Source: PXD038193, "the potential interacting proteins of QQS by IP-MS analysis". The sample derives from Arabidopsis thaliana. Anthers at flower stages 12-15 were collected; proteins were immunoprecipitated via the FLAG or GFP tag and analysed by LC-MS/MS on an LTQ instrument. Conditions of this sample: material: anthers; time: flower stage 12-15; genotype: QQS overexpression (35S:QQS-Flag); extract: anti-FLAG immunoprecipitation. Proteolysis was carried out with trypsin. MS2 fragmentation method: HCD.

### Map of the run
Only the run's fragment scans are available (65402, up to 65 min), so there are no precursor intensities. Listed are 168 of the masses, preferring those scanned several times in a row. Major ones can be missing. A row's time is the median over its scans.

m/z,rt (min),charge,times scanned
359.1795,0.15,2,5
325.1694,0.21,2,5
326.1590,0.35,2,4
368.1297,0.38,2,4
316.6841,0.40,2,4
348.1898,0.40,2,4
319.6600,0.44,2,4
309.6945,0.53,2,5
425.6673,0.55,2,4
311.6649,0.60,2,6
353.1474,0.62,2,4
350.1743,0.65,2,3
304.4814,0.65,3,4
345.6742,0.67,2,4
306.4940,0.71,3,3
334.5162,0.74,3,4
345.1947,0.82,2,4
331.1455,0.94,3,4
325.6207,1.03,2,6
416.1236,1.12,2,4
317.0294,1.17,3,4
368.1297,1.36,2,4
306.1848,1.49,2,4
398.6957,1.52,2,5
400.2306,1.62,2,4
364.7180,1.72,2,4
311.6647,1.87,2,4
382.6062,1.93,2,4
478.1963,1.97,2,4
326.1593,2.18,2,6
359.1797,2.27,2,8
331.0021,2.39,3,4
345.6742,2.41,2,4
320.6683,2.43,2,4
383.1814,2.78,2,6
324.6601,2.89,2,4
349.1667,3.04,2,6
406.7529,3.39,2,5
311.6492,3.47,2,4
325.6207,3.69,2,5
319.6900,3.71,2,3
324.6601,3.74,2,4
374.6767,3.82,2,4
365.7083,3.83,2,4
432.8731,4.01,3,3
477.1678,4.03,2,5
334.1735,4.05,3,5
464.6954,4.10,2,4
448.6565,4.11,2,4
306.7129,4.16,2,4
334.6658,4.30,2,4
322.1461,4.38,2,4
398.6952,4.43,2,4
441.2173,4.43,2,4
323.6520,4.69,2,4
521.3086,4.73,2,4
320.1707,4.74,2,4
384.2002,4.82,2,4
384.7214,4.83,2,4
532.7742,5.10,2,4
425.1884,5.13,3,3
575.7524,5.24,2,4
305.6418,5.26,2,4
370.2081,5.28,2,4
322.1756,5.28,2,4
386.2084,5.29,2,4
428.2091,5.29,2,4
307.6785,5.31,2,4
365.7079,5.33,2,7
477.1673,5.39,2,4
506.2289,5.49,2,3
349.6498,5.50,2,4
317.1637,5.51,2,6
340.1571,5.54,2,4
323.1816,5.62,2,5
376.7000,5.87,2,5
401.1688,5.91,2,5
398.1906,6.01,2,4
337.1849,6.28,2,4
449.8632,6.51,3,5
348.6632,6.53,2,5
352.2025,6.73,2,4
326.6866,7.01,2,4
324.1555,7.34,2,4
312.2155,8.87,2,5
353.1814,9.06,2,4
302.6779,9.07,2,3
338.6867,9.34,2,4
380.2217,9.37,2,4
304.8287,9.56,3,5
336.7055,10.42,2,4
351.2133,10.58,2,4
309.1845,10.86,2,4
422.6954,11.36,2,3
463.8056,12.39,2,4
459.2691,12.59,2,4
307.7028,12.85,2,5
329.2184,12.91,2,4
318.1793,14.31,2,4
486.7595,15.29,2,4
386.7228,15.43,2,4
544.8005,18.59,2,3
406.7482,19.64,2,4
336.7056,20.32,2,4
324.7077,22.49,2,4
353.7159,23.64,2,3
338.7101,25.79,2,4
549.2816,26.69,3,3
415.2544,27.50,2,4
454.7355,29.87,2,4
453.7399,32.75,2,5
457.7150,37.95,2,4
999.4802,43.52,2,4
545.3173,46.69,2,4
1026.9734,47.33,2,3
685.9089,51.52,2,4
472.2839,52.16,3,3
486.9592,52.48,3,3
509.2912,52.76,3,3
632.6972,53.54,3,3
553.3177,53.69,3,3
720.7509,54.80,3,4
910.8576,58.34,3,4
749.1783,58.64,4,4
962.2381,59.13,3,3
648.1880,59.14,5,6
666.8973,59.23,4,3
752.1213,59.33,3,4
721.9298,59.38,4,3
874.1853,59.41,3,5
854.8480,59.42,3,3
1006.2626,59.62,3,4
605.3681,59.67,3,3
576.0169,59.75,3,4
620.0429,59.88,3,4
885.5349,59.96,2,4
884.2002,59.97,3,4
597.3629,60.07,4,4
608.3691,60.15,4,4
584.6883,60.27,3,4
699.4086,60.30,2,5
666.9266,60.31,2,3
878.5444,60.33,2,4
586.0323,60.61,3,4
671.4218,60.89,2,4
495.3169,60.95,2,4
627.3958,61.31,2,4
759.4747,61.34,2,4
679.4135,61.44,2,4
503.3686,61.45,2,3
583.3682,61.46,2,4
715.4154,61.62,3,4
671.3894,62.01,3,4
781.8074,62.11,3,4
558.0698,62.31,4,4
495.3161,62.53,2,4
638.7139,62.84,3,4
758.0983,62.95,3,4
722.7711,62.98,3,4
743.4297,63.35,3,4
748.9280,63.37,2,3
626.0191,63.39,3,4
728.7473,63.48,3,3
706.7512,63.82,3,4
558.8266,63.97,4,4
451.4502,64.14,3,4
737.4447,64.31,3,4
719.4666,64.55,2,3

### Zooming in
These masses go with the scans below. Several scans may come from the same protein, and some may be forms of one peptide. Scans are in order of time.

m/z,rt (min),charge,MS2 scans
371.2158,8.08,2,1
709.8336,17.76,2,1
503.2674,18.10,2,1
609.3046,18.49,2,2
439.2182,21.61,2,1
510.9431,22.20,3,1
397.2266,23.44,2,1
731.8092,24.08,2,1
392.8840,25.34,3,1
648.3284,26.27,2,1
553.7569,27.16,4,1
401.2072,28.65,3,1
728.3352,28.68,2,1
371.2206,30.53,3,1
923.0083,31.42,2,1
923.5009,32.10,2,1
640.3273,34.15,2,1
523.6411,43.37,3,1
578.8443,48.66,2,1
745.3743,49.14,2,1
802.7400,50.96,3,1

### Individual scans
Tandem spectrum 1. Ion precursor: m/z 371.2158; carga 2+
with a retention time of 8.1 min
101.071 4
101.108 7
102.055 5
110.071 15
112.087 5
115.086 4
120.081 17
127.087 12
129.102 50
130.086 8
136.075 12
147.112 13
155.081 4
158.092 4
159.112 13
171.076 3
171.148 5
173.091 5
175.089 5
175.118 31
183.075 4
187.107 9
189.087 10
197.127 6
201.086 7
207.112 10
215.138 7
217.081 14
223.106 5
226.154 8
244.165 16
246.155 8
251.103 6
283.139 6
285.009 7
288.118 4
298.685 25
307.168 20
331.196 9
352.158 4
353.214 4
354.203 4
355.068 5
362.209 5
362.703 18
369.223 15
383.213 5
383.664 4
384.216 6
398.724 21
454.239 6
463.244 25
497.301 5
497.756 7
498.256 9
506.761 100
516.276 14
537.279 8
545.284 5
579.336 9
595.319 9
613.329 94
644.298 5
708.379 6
Putative IDs:
  KPGQSPK (more likely than not, 65%)
  KPGPQSK (less likely, 5%)
The evidence is split between these peptides.
Peak identities (best match):
147.11 → y1
244.17 → y2
331.20 → y3
516.28 → y5
613.33 → y6
307.17 → y6 2+
226.15 → b2
595.32 → b6
129.10 → y1-H2O
130.09 → y1-NH3
101.11 → a1
362.21 → p-H2O 2+
362.70 → p-NH3 2+
283.14 → int PGQ
101.07 → Q immonium

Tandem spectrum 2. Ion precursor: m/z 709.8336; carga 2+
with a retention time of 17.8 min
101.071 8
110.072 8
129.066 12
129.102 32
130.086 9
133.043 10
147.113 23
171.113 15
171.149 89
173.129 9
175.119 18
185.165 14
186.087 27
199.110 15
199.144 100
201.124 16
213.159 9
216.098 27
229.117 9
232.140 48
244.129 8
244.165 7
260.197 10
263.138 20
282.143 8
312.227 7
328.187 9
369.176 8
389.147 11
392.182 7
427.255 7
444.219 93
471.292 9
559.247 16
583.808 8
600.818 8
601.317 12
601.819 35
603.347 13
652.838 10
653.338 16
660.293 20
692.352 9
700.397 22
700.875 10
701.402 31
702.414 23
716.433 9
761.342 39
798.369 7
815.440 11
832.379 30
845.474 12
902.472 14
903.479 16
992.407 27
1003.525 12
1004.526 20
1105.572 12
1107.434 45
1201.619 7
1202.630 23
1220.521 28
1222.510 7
Putative IDs:
  VVIDC(+57.02)ATTDPDGR (almost certain, 99%)
Peak identities:
175.12 → y1
232.14 → y2
444.22 → y4
559.25 → y5
660.29 → y6
761.34 → y7
832.38 → y8
992.41 → y9
1107.43 → y10
1220.52 → y11
199.14 → b2
312.23 → b3
427.26 → b4
171.15 → a2
185.17 → int VI-CO
201.12 → int ID-CO
213.16 → int VI
229.12 → int ID
328.19 → int VID
389.15 → int IDC(+57.02)
133.04 → C(cam) immonium

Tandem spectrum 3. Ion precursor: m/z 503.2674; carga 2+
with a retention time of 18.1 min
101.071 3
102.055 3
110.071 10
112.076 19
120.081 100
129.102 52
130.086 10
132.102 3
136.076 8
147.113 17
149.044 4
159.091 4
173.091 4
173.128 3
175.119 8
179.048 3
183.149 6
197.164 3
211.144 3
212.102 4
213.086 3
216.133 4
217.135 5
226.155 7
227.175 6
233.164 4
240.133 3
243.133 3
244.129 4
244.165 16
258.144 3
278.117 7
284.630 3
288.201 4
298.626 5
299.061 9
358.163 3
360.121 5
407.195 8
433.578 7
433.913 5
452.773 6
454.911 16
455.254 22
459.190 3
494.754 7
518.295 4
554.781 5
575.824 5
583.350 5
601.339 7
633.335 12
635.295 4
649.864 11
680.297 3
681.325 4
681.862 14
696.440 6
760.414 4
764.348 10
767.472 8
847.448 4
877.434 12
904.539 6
Putative IDs:
  KLELDMEK (highly likely, 90%)
Peak identities:
147.11 → y1
407.20 → y3
764.35 → y6
877.43 → y7
129.10 → y1-H2O
130.09 → y1-NH3
258.14 → y2-H2O
494.75 → p-NH3 2+
102.06 → E immonium

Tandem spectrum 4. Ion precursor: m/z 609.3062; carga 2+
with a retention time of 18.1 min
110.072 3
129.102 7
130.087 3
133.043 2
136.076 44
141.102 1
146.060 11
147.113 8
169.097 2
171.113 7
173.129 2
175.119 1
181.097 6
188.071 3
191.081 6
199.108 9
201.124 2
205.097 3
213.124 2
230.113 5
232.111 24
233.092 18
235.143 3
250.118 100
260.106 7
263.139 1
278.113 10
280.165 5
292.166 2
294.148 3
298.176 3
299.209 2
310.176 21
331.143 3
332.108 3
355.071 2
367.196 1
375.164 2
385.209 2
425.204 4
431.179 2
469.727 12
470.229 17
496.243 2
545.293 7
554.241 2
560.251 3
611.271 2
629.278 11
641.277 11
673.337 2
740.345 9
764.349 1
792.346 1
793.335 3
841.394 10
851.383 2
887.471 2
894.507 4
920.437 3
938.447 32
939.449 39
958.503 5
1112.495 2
Putative IDs:
  C(+57.02)VATLLHEM(+15.99)K (highly likely, 90%)
Peak identities:
147.11 → y1
294.15 → y2
560.25 → y4
673.34 → y5
887.47 → y7
958.50 → y8
260.11 → b2
331.14 → b3
129.10 → y1-H2O
130.09 → y1-NH3
894.51 → y8-CH4SO
133.04 → a1
232.11 → a2
110.07 → H immonium
Likely interfering peptide: NYPTVSEDYK, charge 2, m/z 608.28; its peaks: b2 278.11, y2 310.18, b3 375.16, y3 425.20, y5 641.28, y6 740.35, y7 841.39, y8 938.45

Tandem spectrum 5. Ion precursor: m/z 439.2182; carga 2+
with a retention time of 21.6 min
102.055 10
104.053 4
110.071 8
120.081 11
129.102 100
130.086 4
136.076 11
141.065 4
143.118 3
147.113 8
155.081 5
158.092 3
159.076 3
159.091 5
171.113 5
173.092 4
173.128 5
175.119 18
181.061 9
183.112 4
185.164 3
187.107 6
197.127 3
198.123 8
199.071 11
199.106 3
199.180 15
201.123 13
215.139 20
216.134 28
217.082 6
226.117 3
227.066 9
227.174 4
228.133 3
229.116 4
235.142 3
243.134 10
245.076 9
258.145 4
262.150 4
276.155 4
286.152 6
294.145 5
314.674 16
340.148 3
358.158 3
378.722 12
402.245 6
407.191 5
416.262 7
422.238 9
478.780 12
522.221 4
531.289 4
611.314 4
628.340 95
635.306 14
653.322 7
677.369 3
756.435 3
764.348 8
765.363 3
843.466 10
Relative to scan 3, this peptide measures about 128.10 Da lighter. Recurring here: scan 3's y1, y3 and y6.
Putative IDs:
  LELDMEK (highly likely, 90%)
Peak identities:
147.11 → y1
276.16 → y2
407.19 → y3
522.22 → y4
635.31 → y5
764.35 → y6
243.13 → b2
129.10 → y1-H2O
130.09 → y1-NH3
258.15 → y2-H2O
215.14 → a2
102.06 → E immonium
104.05 → M immonium
Likely interfering peptide: EDLLSKPENIR, charge 3, m/z 438.57; its peaks: y1 175.12, b2 245.08, b3 358.16, y3 402.25, y4 531.29, y5 628.34, y6 756.44, y7 843.47

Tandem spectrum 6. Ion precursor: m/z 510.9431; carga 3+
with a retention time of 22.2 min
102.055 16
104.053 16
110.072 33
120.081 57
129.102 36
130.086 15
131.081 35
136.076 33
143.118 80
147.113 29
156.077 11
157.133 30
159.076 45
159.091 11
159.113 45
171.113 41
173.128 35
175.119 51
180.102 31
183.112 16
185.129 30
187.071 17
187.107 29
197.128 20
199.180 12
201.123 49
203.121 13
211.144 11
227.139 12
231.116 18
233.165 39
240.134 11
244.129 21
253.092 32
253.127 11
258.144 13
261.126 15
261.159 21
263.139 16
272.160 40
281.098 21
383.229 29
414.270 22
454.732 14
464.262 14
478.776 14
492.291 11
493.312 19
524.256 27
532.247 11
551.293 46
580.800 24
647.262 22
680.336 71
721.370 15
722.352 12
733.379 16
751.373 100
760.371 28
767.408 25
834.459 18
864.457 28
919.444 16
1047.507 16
Putative IDs:
  AVSLLGAGETEEAKR (almost certain, 99%)
Peak identities:
175.12 → y1
733.38 → y6
919.44 → y8
1047.51 → y10
524.26 → y10 2+
580.80 → y11 2+
171.11 → b2
258.14 → b3
240.13 → b3-H2O
143.12 → a2
102.06 → E immonium
Likely interfering peptide: SALAESFAAR, charge 2, m/z 511.77; its peaks: b2 159.08, b3 272.16, y4 464.26, y5 551.29, y6 680.34, y7 751.37, y8 864.46

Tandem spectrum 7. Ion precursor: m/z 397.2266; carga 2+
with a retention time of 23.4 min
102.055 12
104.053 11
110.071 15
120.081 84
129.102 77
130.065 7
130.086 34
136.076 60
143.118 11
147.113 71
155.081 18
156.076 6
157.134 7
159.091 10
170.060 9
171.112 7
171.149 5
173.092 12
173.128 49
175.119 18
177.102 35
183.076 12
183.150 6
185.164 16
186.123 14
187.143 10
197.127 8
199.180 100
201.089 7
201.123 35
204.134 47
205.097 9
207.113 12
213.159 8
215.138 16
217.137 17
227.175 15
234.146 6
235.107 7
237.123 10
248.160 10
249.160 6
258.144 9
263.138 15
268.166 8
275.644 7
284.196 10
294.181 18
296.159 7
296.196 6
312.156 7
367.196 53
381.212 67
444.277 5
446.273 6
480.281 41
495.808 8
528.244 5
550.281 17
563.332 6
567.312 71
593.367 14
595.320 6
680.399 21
Putative IDs:
  EALVSFK (almost certain, 99%)
Peak identities:
147.11 → y1
294.18 → y2
381.21 → y3
480.28 → y4
593.37 → y5
201.09 → b2
129.10 → y1-H2O
130.09 → y1-NH3
183.08 → b2-H2O
296.16 → b3-H2O
102.06 → a1
173.09 → a2
284.20 → int ALV
120.08 → F immonium

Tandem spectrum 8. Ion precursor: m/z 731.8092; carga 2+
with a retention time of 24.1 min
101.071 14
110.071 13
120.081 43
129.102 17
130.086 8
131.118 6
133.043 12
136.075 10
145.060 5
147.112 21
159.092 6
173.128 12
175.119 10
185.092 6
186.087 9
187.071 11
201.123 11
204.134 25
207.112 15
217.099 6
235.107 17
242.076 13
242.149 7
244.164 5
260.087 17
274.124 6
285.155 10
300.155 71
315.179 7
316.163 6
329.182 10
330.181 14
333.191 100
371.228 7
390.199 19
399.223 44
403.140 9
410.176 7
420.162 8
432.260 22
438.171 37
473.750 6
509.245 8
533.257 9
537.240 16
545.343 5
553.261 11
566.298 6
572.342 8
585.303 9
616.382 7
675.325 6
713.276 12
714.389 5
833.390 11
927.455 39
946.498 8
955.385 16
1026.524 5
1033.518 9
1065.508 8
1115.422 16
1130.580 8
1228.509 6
Putative IDs:
  FSLC(+57.02)NQC(+57.02)YGEGK (almost certain, 99%)
Peak identities:
147.11 → y1
204.13 → y2
390.20 → y4
553.26 → y5
955.39 → y8
1115.42 → y9
1228.51 → y10
235.11 → b2
129.10 → y1-H2O
130.09 → y1-NH3
217.10 → b2-H2O
330.18 → b3-H2O
207.11 → a2
403.14 → int C(+57.02)NQ
101.07 → Q immonium
120.08 → F immonium
133.04 → C(cam) immonium
136.08 → Y immonium

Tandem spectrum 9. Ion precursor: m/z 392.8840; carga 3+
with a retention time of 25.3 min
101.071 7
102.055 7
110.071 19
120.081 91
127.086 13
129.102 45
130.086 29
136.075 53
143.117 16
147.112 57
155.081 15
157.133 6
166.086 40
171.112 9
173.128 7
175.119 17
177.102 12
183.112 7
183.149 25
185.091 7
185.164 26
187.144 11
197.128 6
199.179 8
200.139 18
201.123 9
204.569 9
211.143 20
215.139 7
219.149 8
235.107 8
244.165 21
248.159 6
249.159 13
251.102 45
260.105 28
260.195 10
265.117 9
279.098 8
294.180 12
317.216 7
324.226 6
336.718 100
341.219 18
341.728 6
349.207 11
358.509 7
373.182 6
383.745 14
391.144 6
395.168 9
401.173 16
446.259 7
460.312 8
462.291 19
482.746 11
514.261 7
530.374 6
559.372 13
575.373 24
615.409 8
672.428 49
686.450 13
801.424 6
Putative IDs:
  VLYEHQLFK (highly likely, 95%)
Peak identities:
147.11 → y1
294.18 → y2
801.42 → y6
482.75 → y7 2+
129.10 → y1-H2O
130.09 → y1-NH3
185.16 → a2
395.17 → int EHQ
101.07 → Q immonium
102.06 → E immonium
110.07 → H immonium
120.08 → F immonium
136.08 → Y immonium

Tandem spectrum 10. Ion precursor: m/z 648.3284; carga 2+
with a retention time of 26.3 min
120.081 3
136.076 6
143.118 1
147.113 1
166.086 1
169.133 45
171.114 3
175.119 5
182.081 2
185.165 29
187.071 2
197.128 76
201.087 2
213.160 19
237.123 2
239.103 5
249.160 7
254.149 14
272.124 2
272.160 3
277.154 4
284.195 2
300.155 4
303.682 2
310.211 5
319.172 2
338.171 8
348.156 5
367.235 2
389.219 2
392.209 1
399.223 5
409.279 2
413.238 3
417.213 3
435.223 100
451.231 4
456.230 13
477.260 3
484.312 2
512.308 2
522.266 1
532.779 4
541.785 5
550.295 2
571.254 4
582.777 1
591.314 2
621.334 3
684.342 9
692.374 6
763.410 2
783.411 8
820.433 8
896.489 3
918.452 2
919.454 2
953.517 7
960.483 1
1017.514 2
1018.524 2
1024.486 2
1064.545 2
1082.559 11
Putative IDs:
  IGTGM(+15.99)GAAAVFER (highly likely, 90%)
Peak identities:
175.12 → y1
451.23 → y3
550.30 → y4
621.33 → y5
692.37 → y6
763.41 → y7
820.43 → y8
1024.49 → y10
171.11 → b2
272.16 → b3
960.48 → y10-CH4SO
582.78 → y12-H2O 2+
254.15 → b3-H2O
143.12 → a2
120.08 → F immonium

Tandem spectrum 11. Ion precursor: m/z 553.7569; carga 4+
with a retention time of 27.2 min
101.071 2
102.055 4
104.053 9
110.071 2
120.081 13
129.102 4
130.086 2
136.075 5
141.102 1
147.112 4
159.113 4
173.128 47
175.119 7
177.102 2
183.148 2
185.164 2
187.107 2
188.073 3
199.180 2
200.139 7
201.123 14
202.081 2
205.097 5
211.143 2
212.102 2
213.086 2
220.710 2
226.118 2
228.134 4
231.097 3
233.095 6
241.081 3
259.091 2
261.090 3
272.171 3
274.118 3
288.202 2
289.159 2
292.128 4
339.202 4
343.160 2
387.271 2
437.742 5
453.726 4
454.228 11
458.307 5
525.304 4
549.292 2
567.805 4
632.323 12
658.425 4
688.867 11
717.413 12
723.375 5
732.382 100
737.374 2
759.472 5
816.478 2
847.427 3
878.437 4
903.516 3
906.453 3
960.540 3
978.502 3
Putative IDs:
  MEEESNEC(+57.02)HGHITSLAVLR (highly likely, 90%)
Peak identities:
175.12 → y1
288.20 → y2
387.27 → y3
458.31 → y4
658.43 → y6
759.47 → y7
847.43 → y15 2+
261.09 → b2
525.30 → y10-NH3 2+
233.10 → a2
102.06 → E immonium
104.05 → M immonium
110.07 → H immonium

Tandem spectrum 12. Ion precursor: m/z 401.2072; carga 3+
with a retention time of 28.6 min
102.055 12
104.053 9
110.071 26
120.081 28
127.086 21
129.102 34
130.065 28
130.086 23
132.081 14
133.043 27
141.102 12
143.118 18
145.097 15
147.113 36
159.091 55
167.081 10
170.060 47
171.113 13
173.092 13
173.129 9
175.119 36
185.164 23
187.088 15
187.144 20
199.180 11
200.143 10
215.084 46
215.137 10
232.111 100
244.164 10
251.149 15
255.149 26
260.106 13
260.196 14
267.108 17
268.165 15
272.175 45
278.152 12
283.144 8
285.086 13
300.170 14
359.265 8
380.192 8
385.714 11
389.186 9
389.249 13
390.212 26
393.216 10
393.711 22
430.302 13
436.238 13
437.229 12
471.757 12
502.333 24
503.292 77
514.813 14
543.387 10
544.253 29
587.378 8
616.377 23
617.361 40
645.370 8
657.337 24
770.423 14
Against scan 4, this peptide measures about 16.00 Da lighter. Shared peaks include that scan's b2 and y1. Moved by the same mass: scan 4's y2 to 278.15, y4 to 544.25, y5 to 657.34.
Putative IDs:
  C(+57.02)VATLLHEMK (almost certain, 99%)
Peak identities:
147.11 → y1
278.15 → y2
544.25 → y4
657.34 → y5
770.42 → y6
385.71 → y6 2+
436.24 → y7 2+
471.76 → y8 2+
260.11 → b2
129.10 → y1-H2O
130.09 → y1-NH3
389.19 → y3-H2O
133.04 → a1
232.11 → a2
380.19 → int LHE
102.06 → E immonium
104.05 → M immonium
110.07 → H immonium

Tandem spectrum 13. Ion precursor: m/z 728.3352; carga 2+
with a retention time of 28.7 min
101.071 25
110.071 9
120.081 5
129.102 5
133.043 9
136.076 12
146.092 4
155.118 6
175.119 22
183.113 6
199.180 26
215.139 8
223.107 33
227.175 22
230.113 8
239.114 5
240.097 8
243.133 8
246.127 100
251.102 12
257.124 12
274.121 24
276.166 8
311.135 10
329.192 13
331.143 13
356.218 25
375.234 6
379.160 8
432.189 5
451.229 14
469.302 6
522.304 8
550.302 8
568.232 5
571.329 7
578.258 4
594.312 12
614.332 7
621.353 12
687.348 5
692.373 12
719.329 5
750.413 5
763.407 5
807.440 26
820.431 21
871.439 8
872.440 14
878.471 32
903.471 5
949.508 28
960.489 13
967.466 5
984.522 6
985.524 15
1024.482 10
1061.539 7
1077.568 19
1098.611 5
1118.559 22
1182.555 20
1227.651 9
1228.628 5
Against scan 10, the neutral mass is about 160.01 Da heavier. The peaks in common include that scan's y1, y3, y4, y6, y7, y8 and y10.
Putative IDs:
  C(+57.02)IGTGM(+15.99)GAAAVFER (highly likely, 90%)
Peak identities:
175.12 → y1
451.23 → y3
550.30 → y4
692.37 → y6
763.41 → y7
820.43 → y8
967.47 → y9
1024.48 → y10
1182.56 → y12
274.12 → b2
331.14 → b3
432.19 → b4
903.47 → y9-CH4SO
960.49 → y10-CH4SO
1061.54 → y11-CH4SO
1118.56 → y12-CH4SO
133.04 → a1
246.13 → a2
719.33 → p-H2O 2+
120.08 → F immonium

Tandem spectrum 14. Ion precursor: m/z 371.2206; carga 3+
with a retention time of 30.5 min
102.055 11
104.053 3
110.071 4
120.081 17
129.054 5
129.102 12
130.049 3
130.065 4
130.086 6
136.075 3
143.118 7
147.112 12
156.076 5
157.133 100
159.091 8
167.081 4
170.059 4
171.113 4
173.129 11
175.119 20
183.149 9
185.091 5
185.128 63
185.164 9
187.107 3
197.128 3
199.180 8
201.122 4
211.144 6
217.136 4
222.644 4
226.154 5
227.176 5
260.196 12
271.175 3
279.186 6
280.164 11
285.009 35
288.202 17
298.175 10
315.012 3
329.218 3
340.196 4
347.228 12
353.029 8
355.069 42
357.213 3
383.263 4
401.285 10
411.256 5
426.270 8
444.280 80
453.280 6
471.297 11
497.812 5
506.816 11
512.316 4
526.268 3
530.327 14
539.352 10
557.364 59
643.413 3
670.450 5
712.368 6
Putative IDs:
  KPNLEEILR (highly likely, 90%)
Peak identities:
175.12 → y1
288.20 → y2
401.29 → y3
530.33 → y4
226.15 → b2
340.20 → b3
453.28 → b4
271.18 → y2-NH3
512.32 → y4-H2O
102.06 → E immonium

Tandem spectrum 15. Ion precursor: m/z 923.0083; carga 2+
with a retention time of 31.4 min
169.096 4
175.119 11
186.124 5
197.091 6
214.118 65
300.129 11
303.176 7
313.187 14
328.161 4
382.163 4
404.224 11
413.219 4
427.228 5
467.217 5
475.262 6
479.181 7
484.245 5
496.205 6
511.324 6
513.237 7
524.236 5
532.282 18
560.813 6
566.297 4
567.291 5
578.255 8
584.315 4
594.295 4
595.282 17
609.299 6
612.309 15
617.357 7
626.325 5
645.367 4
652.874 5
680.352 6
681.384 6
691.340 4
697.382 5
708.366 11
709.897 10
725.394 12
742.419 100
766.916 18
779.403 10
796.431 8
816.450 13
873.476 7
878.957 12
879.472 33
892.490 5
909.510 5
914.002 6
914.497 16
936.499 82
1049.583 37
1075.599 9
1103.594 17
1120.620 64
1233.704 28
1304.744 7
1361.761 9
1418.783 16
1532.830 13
Putative IDs:
  VNVNGGAIAIGHPLGATGAR (almost certain, 99%)
Peak identities:
175.12 → y1
303.18 → y3
404.22 → y4
475.26 → y5
532.28 → y6
645.37 → y7
742.42 → y8
879.47 → y9
936.50 → y10
1049.58 → y11
1120.62 → y12
560.81 → y12 2+
1233.70 → y13
617.36 → y13 2+
1304.74 → y14
652.87 → y14 2+
1361.76 → y15
681.38 → y15 2+
1418.78 → y16
709.90 → y16 2+
1532.83 → y17
766.92 → y17 2+
816.45 → y18 2+
873.48 → y19 2+
214.12 → b2
313.19 → b3
427.23 → b4
612.31 → b7
725.39 → b8
796.43 → b9
909.51 → b10
1103.59 → b12
197.09 → b2-NH3
594.30 → b7-H2O
595.28 → b7-NH3
708.37 → b8-NH3
779.40 → b9-NH3
892.49 → b10-NH3
186.12 → a2
584.32 → a7
1075.60 → a12
914.00 → p-H2O 2+
914.50 → p-NH3 2+
300.13 → int NGGA
328.16 → int NVN

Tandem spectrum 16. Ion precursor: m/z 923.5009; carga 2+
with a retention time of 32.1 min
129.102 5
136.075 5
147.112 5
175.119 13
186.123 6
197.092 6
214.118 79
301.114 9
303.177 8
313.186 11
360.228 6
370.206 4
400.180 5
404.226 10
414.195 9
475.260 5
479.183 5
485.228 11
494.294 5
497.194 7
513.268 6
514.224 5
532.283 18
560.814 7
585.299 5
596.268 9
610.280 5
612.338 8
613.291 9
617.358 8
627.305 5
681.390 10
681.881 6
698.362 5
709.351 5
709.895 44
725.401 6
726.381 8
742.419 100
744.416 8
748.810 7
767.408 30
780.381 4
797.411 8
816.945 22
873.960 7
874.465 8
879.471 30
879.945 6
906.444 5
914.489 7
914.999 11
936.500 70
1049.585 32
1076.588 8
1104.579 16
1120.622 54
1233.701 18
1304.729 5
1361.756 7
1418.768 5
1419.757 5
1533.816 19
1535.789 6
Against scan 15, this peptide measures about 0.99 Da heavier. Shared peaks include scan 15's y12 2+, y13, y13 2+, y14, y15, y15 2+, y16 and y16 2+. Moved by the same mass: scan 15's b7 to 613.29, b8 to 726.38, b9 to 797.41, b12 to 1104.58, y17 to 1533.82.
Putative IDs:
  VNVN(+0.98)GGAIAIGHPLGATGAR (almost certain, 99%)
Peak identities:
175.12 → y1
303.18 → y3
404.23 → y4
475.26 → y5
532.28 → y6
742.42 → y8
879.47 → y9
936.50 → y10
1049.59 → y11
1120.62 → y12
560.81 → y12 2+
1233.70 → y13
617.36 → y13 2+
1304.73 → y14
1361.76 → y15
681.39 → y15 2+
1418.77 → y16
709.90 → y16 2+
1533.82 → y17
767.41 → y17 2+
816.95 → y18 2+
873.96 → y19 2+
214.12 → b2
313.19 → b3
485.23 → b5
613.29 → b7
726.38 → b8
797.41 → b9
1104.58 → b12
725.40 → y8-NH3
197.09 → b2-NH3
596.27 → b7-NH3
709.35 → b8-NH3
780.38 → b9-NH3
186.12 → a2
585.30 → a7
1076.59 → a12
914.49 → p-H2O 2+
915.00 → p-NH3 2+
301.11 → int N(+0.98)GGA
874.47 → y19 2+ iso1

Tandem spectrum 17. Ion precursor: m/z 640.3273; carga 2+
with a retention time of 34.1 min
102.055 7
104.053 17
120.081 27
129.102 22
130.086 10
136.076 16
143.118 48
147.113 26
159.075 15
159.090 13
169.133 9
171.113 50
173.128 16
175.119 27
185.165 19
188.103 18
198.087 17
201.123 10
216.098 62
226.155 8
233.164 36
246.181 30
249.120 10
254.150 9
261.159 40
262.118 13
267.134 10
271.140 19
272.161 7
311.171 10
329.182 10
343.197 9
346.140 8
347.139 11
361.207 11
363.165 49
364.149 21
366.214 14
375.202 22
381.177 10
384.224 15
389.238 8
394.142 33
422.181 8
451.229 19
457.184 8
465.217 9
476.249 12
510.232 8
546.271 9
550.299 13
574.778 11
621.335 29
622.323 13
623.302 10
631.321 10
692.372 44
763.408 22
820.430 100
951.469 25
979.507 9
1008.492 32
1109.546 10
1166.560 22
Compared with scan 10, this peptide measures about 16.00 Da lighter. Recurring here: that scan's b3, y1, y3, y4, y5, y6, y7 and y8. Moved by the same mass: scan 10's y10 to 1008.49.
Putative IDs:
  IGTGMGAAAVFER (almost certain, 99%)
Peak identities:
175.12 → y1
451.23 → y3
550.30 → y4
621.34 → y5
692.37 → y6
763.41 → y7
820.43 → y8
951.47 → y9
1008.49 → y10
1109.55 → y11
1166.56 → y12
171.11 → b2
272.16 → b3
329.18 → b4
546.27 → y11-H2O 2+
574.78 → y12-H2O 2+
254.15 → b3-H2O
311.17 → b4-H2O
143.12 → a2
631.32 → p-H2O 2+
159.08 → int GT
198.09 → int GTG-H2O
216.10 → int GTG
271.14 → int GAAA
347.14 → int GTGM
102.06 → E immonium
104.05 → M immonium
120.08 → F immonium

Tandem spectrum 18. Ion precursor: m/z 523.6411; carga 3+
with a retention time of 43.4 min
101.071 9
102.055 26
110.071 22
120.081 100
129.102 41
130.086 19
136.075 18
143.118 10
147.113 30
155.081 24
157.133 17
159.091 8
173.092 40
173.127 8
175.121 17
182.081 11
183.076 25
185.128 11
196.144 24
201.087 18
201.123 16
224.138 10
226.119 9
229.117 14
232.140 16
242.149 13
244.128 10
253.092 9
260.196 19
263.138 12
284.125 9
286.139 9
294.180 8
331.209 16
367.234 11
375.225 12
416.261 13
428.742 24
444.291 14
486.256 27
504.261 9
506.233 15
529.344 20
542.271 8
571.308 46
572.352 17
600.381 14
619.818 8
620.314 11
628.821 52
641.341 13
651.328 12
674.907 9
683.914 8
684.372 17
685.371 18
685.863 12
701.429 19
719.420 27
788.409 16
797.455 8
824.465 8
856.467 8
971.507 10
Putative IDs:
  TTLRPDLATALQIR (highly likely, 90%)
Peak identities:
175.12 → y1
416.26 → y3
529.34 → y4
600.38 → y5
701.43 → y6
683.91 → y12 2+
684.37 → b6
797.46 → b7
674.91 → y12-H2O 2+
101.07 → Q immonium
Likely interfering peptide: EALDGLDHFQIVGR, charge 3, m/z 523.94; its peaks: b2 201.09, y2 232.14, y3 331.21, y4 444.29, y5 572.35, y6 719.42, y8 971.51

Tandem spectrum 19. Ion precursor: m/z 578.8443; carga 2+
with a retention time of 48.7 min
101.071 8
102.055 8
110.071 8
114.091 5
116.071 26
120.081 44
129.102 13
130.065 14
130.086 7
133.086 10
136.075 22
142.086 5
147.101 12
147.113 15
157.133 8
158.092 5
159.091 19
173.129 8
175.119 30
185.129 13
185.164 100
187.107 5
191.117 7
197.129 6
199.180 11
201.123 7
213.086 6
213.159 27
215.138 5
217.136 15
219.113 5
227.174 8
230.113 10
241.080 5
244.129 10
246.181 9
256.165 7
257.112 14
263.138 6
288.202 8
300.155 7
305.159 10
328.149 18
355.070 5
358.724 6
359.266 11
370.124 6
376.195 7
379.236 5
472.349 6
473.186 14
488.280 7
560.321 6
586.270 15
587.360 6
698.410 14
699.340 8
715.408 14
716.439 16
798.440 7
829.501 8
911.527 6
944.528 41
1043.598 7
Putative IDs:
  LVDDLEILVK (almost certain, 99%)
Peak identities:
147.11 → y1
246.18 → y2
359.27 → y3
472.35 → y4
829.50 → y7
944.53 → y8
1043.60 → y9
213.16 → b2
129.10 → y1-H2O
130.09 → y1-NH3
185.16 → a2
473.19 → int DDLE
102.06 → E immonium

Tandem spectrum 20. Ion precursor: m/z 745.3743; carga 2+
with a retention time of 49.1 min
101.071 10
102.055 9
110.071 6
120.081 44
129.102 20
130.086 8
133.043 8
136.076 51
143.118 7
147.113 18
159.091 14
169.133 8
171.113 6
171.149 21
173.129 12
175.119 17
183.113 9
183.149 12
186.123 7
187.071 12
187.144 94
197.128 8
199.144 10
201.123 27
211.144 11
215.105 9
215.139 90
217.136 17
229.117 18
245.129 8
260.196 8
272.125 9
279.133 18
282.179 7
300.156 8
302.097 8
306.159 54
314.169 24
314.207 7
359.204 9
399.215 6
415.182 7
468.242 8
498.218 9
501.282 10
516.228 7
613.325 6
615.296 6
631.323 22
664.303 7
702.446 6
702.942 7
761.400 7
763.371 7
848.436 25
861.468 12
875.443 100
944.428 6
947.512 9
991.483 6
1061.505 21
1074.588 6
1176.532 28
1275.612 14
Putative IDs:
  TLVDGEPFPLDMR (almost certain, 99%)
Peak identities:
175.12 → y1
306.16 → y2
631.32 → y5
875.44 → y7
1061.51 → y9
1176.53 → y10
1275.61 → y11
215.14 → b2
314.21 → b3
615.30 → b6
197.13 → b2-H2O
468.24 → b5-H2O
187.14 → a2
183.15 → int PL-CO
187.07 → int GE
201.12 → int LD-CO
211.14 → int PL
215.11 → int VD
229.12 → int LD
245.13 → int PF
272.13 → int VDG
302.10 → int DGE
102.06 → E immonium
120.08 → F immonium

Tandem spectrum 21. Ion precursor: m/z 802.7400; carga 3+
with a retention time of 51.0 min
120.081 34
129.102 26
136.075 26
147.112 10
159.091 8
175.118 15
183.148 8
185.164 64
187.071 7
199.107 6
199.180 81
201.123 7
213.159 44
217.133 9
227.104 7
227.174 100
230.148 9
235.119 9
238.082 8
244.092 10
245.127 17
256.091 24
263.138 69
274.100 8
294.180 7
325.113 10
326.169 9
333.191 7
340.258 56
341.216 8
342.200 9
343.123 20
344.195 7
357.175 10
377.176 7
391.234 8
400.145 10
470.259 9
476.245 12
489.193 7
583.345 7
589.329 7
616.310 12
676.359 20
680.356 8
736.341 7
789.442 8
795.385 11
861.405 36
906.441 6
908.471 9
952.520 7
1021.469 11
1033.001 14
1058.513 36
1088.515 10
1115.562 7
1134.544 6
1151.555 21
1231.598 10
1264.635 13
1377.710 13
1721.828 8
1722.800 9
Putative IDs:
  IVEPFVPHDQEYYLSIVSDR (almost certain, 99%)
Peak identities:
175.12 → y1
377.18 → y3
476.25 → y4
589.33 → y5
676.36 → y6
789.44 → y7
1115.56 → y9
861.41 → y14 2+
1033.00 → y17 2+
213.16 → b2
342.20 → b3
1088.52 → y18-H2O 2+
185.16 → a2
326.17 → int VEP
344.20 → int PFV
120.08 → F immonium
136.08 → Y immonium

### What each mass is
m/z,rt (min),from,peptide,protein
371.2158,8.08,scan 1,KPGQSPK (uncertain),-
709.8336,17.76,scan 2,VVIDC(+57.02)ATTDPDGR,ACLA-3
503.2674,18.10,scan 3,KLELDMEK,KAT5
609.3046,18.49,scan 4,C(+57.02)VATLLHEM(+15.99)K,KAT5 (or a close relative)
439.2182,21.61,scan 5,LELDMEK,KAT5
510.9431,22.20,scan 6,AVSLLGAGETEEAKR,At1g05150 (or a close relative)
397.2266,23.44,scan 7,EALVSFK,At1g05150 (or a close relative)
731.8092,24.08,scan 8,FSLC(+57.02)NQC(+57.02)YGEGK,At1g05150
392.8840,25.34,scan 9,VLYEHQLFK,At1g05150 (or a close relative)
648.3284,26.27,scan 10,IGTGM(+15.99)GAAAVFER,KAT5 (or a close relative)
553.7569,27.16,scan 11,MEEESNEC(+57.02)HGHITSLAVLR,NAA10
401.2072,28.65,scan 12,C(+57.02)VATLLHEMK,KAT5 (or a close relative)
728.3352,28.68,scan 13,C(+57.02)IGTGM(+15.99)GAAAVFER,KAT5 (or a close relative)
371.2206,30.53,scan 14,KPNLEEILR,At1g05150
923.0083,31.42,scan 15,VNVNGGAIAIGHPLGATGAR,KAT5
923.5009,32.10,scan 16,VNVN(+0.98)GGAIAIGHPLGATGAR,KAT5
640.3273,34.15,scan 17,IGTGMGAAAVFER,KAT5 (or a close relative)
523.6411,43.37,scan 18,TTLRPDLATALQIR,At1g05150
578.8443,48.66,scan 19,LVDDLEILVK,At1g05150 (or a close relative)
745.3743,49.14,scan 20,TLVDGEPFPLDMR,ACLA-3
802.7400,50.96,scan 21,IVEPFVPHDQEYYLSIVSDR,ACLA-3

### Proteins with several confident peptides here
- Scans 2, 20 and 21: 3 peptides of ATP-citrate synthase alpha chain protein 3 (ACLA-3, O80526). These scans cover residues 106-125, 203-215 and 319-331 of its 424 residues.
- Scans 3, 4, 5, 10, 12, 13, 15, 16 and 17: 6 peptides of 3-ketoacyl-CoA thiolase 5, peroxisomal (KAT5, Q570C8). These scans cover residues 375-412 and 426-439 of its 457 residues. 3 of the peptides could also come from a close relative.
- Scans 6, 7, 8, 9, 14, 18 and 19: 7 peptides of Uncharacterized TPR repeat-containing protein At1g05150 (At1g05150, O23052). These scans cover residues 148-157, 243-258, 453-467, 524-537, 578-586 and 757-768 of its 808 residues. 4 of the peptides could also come from a close relative.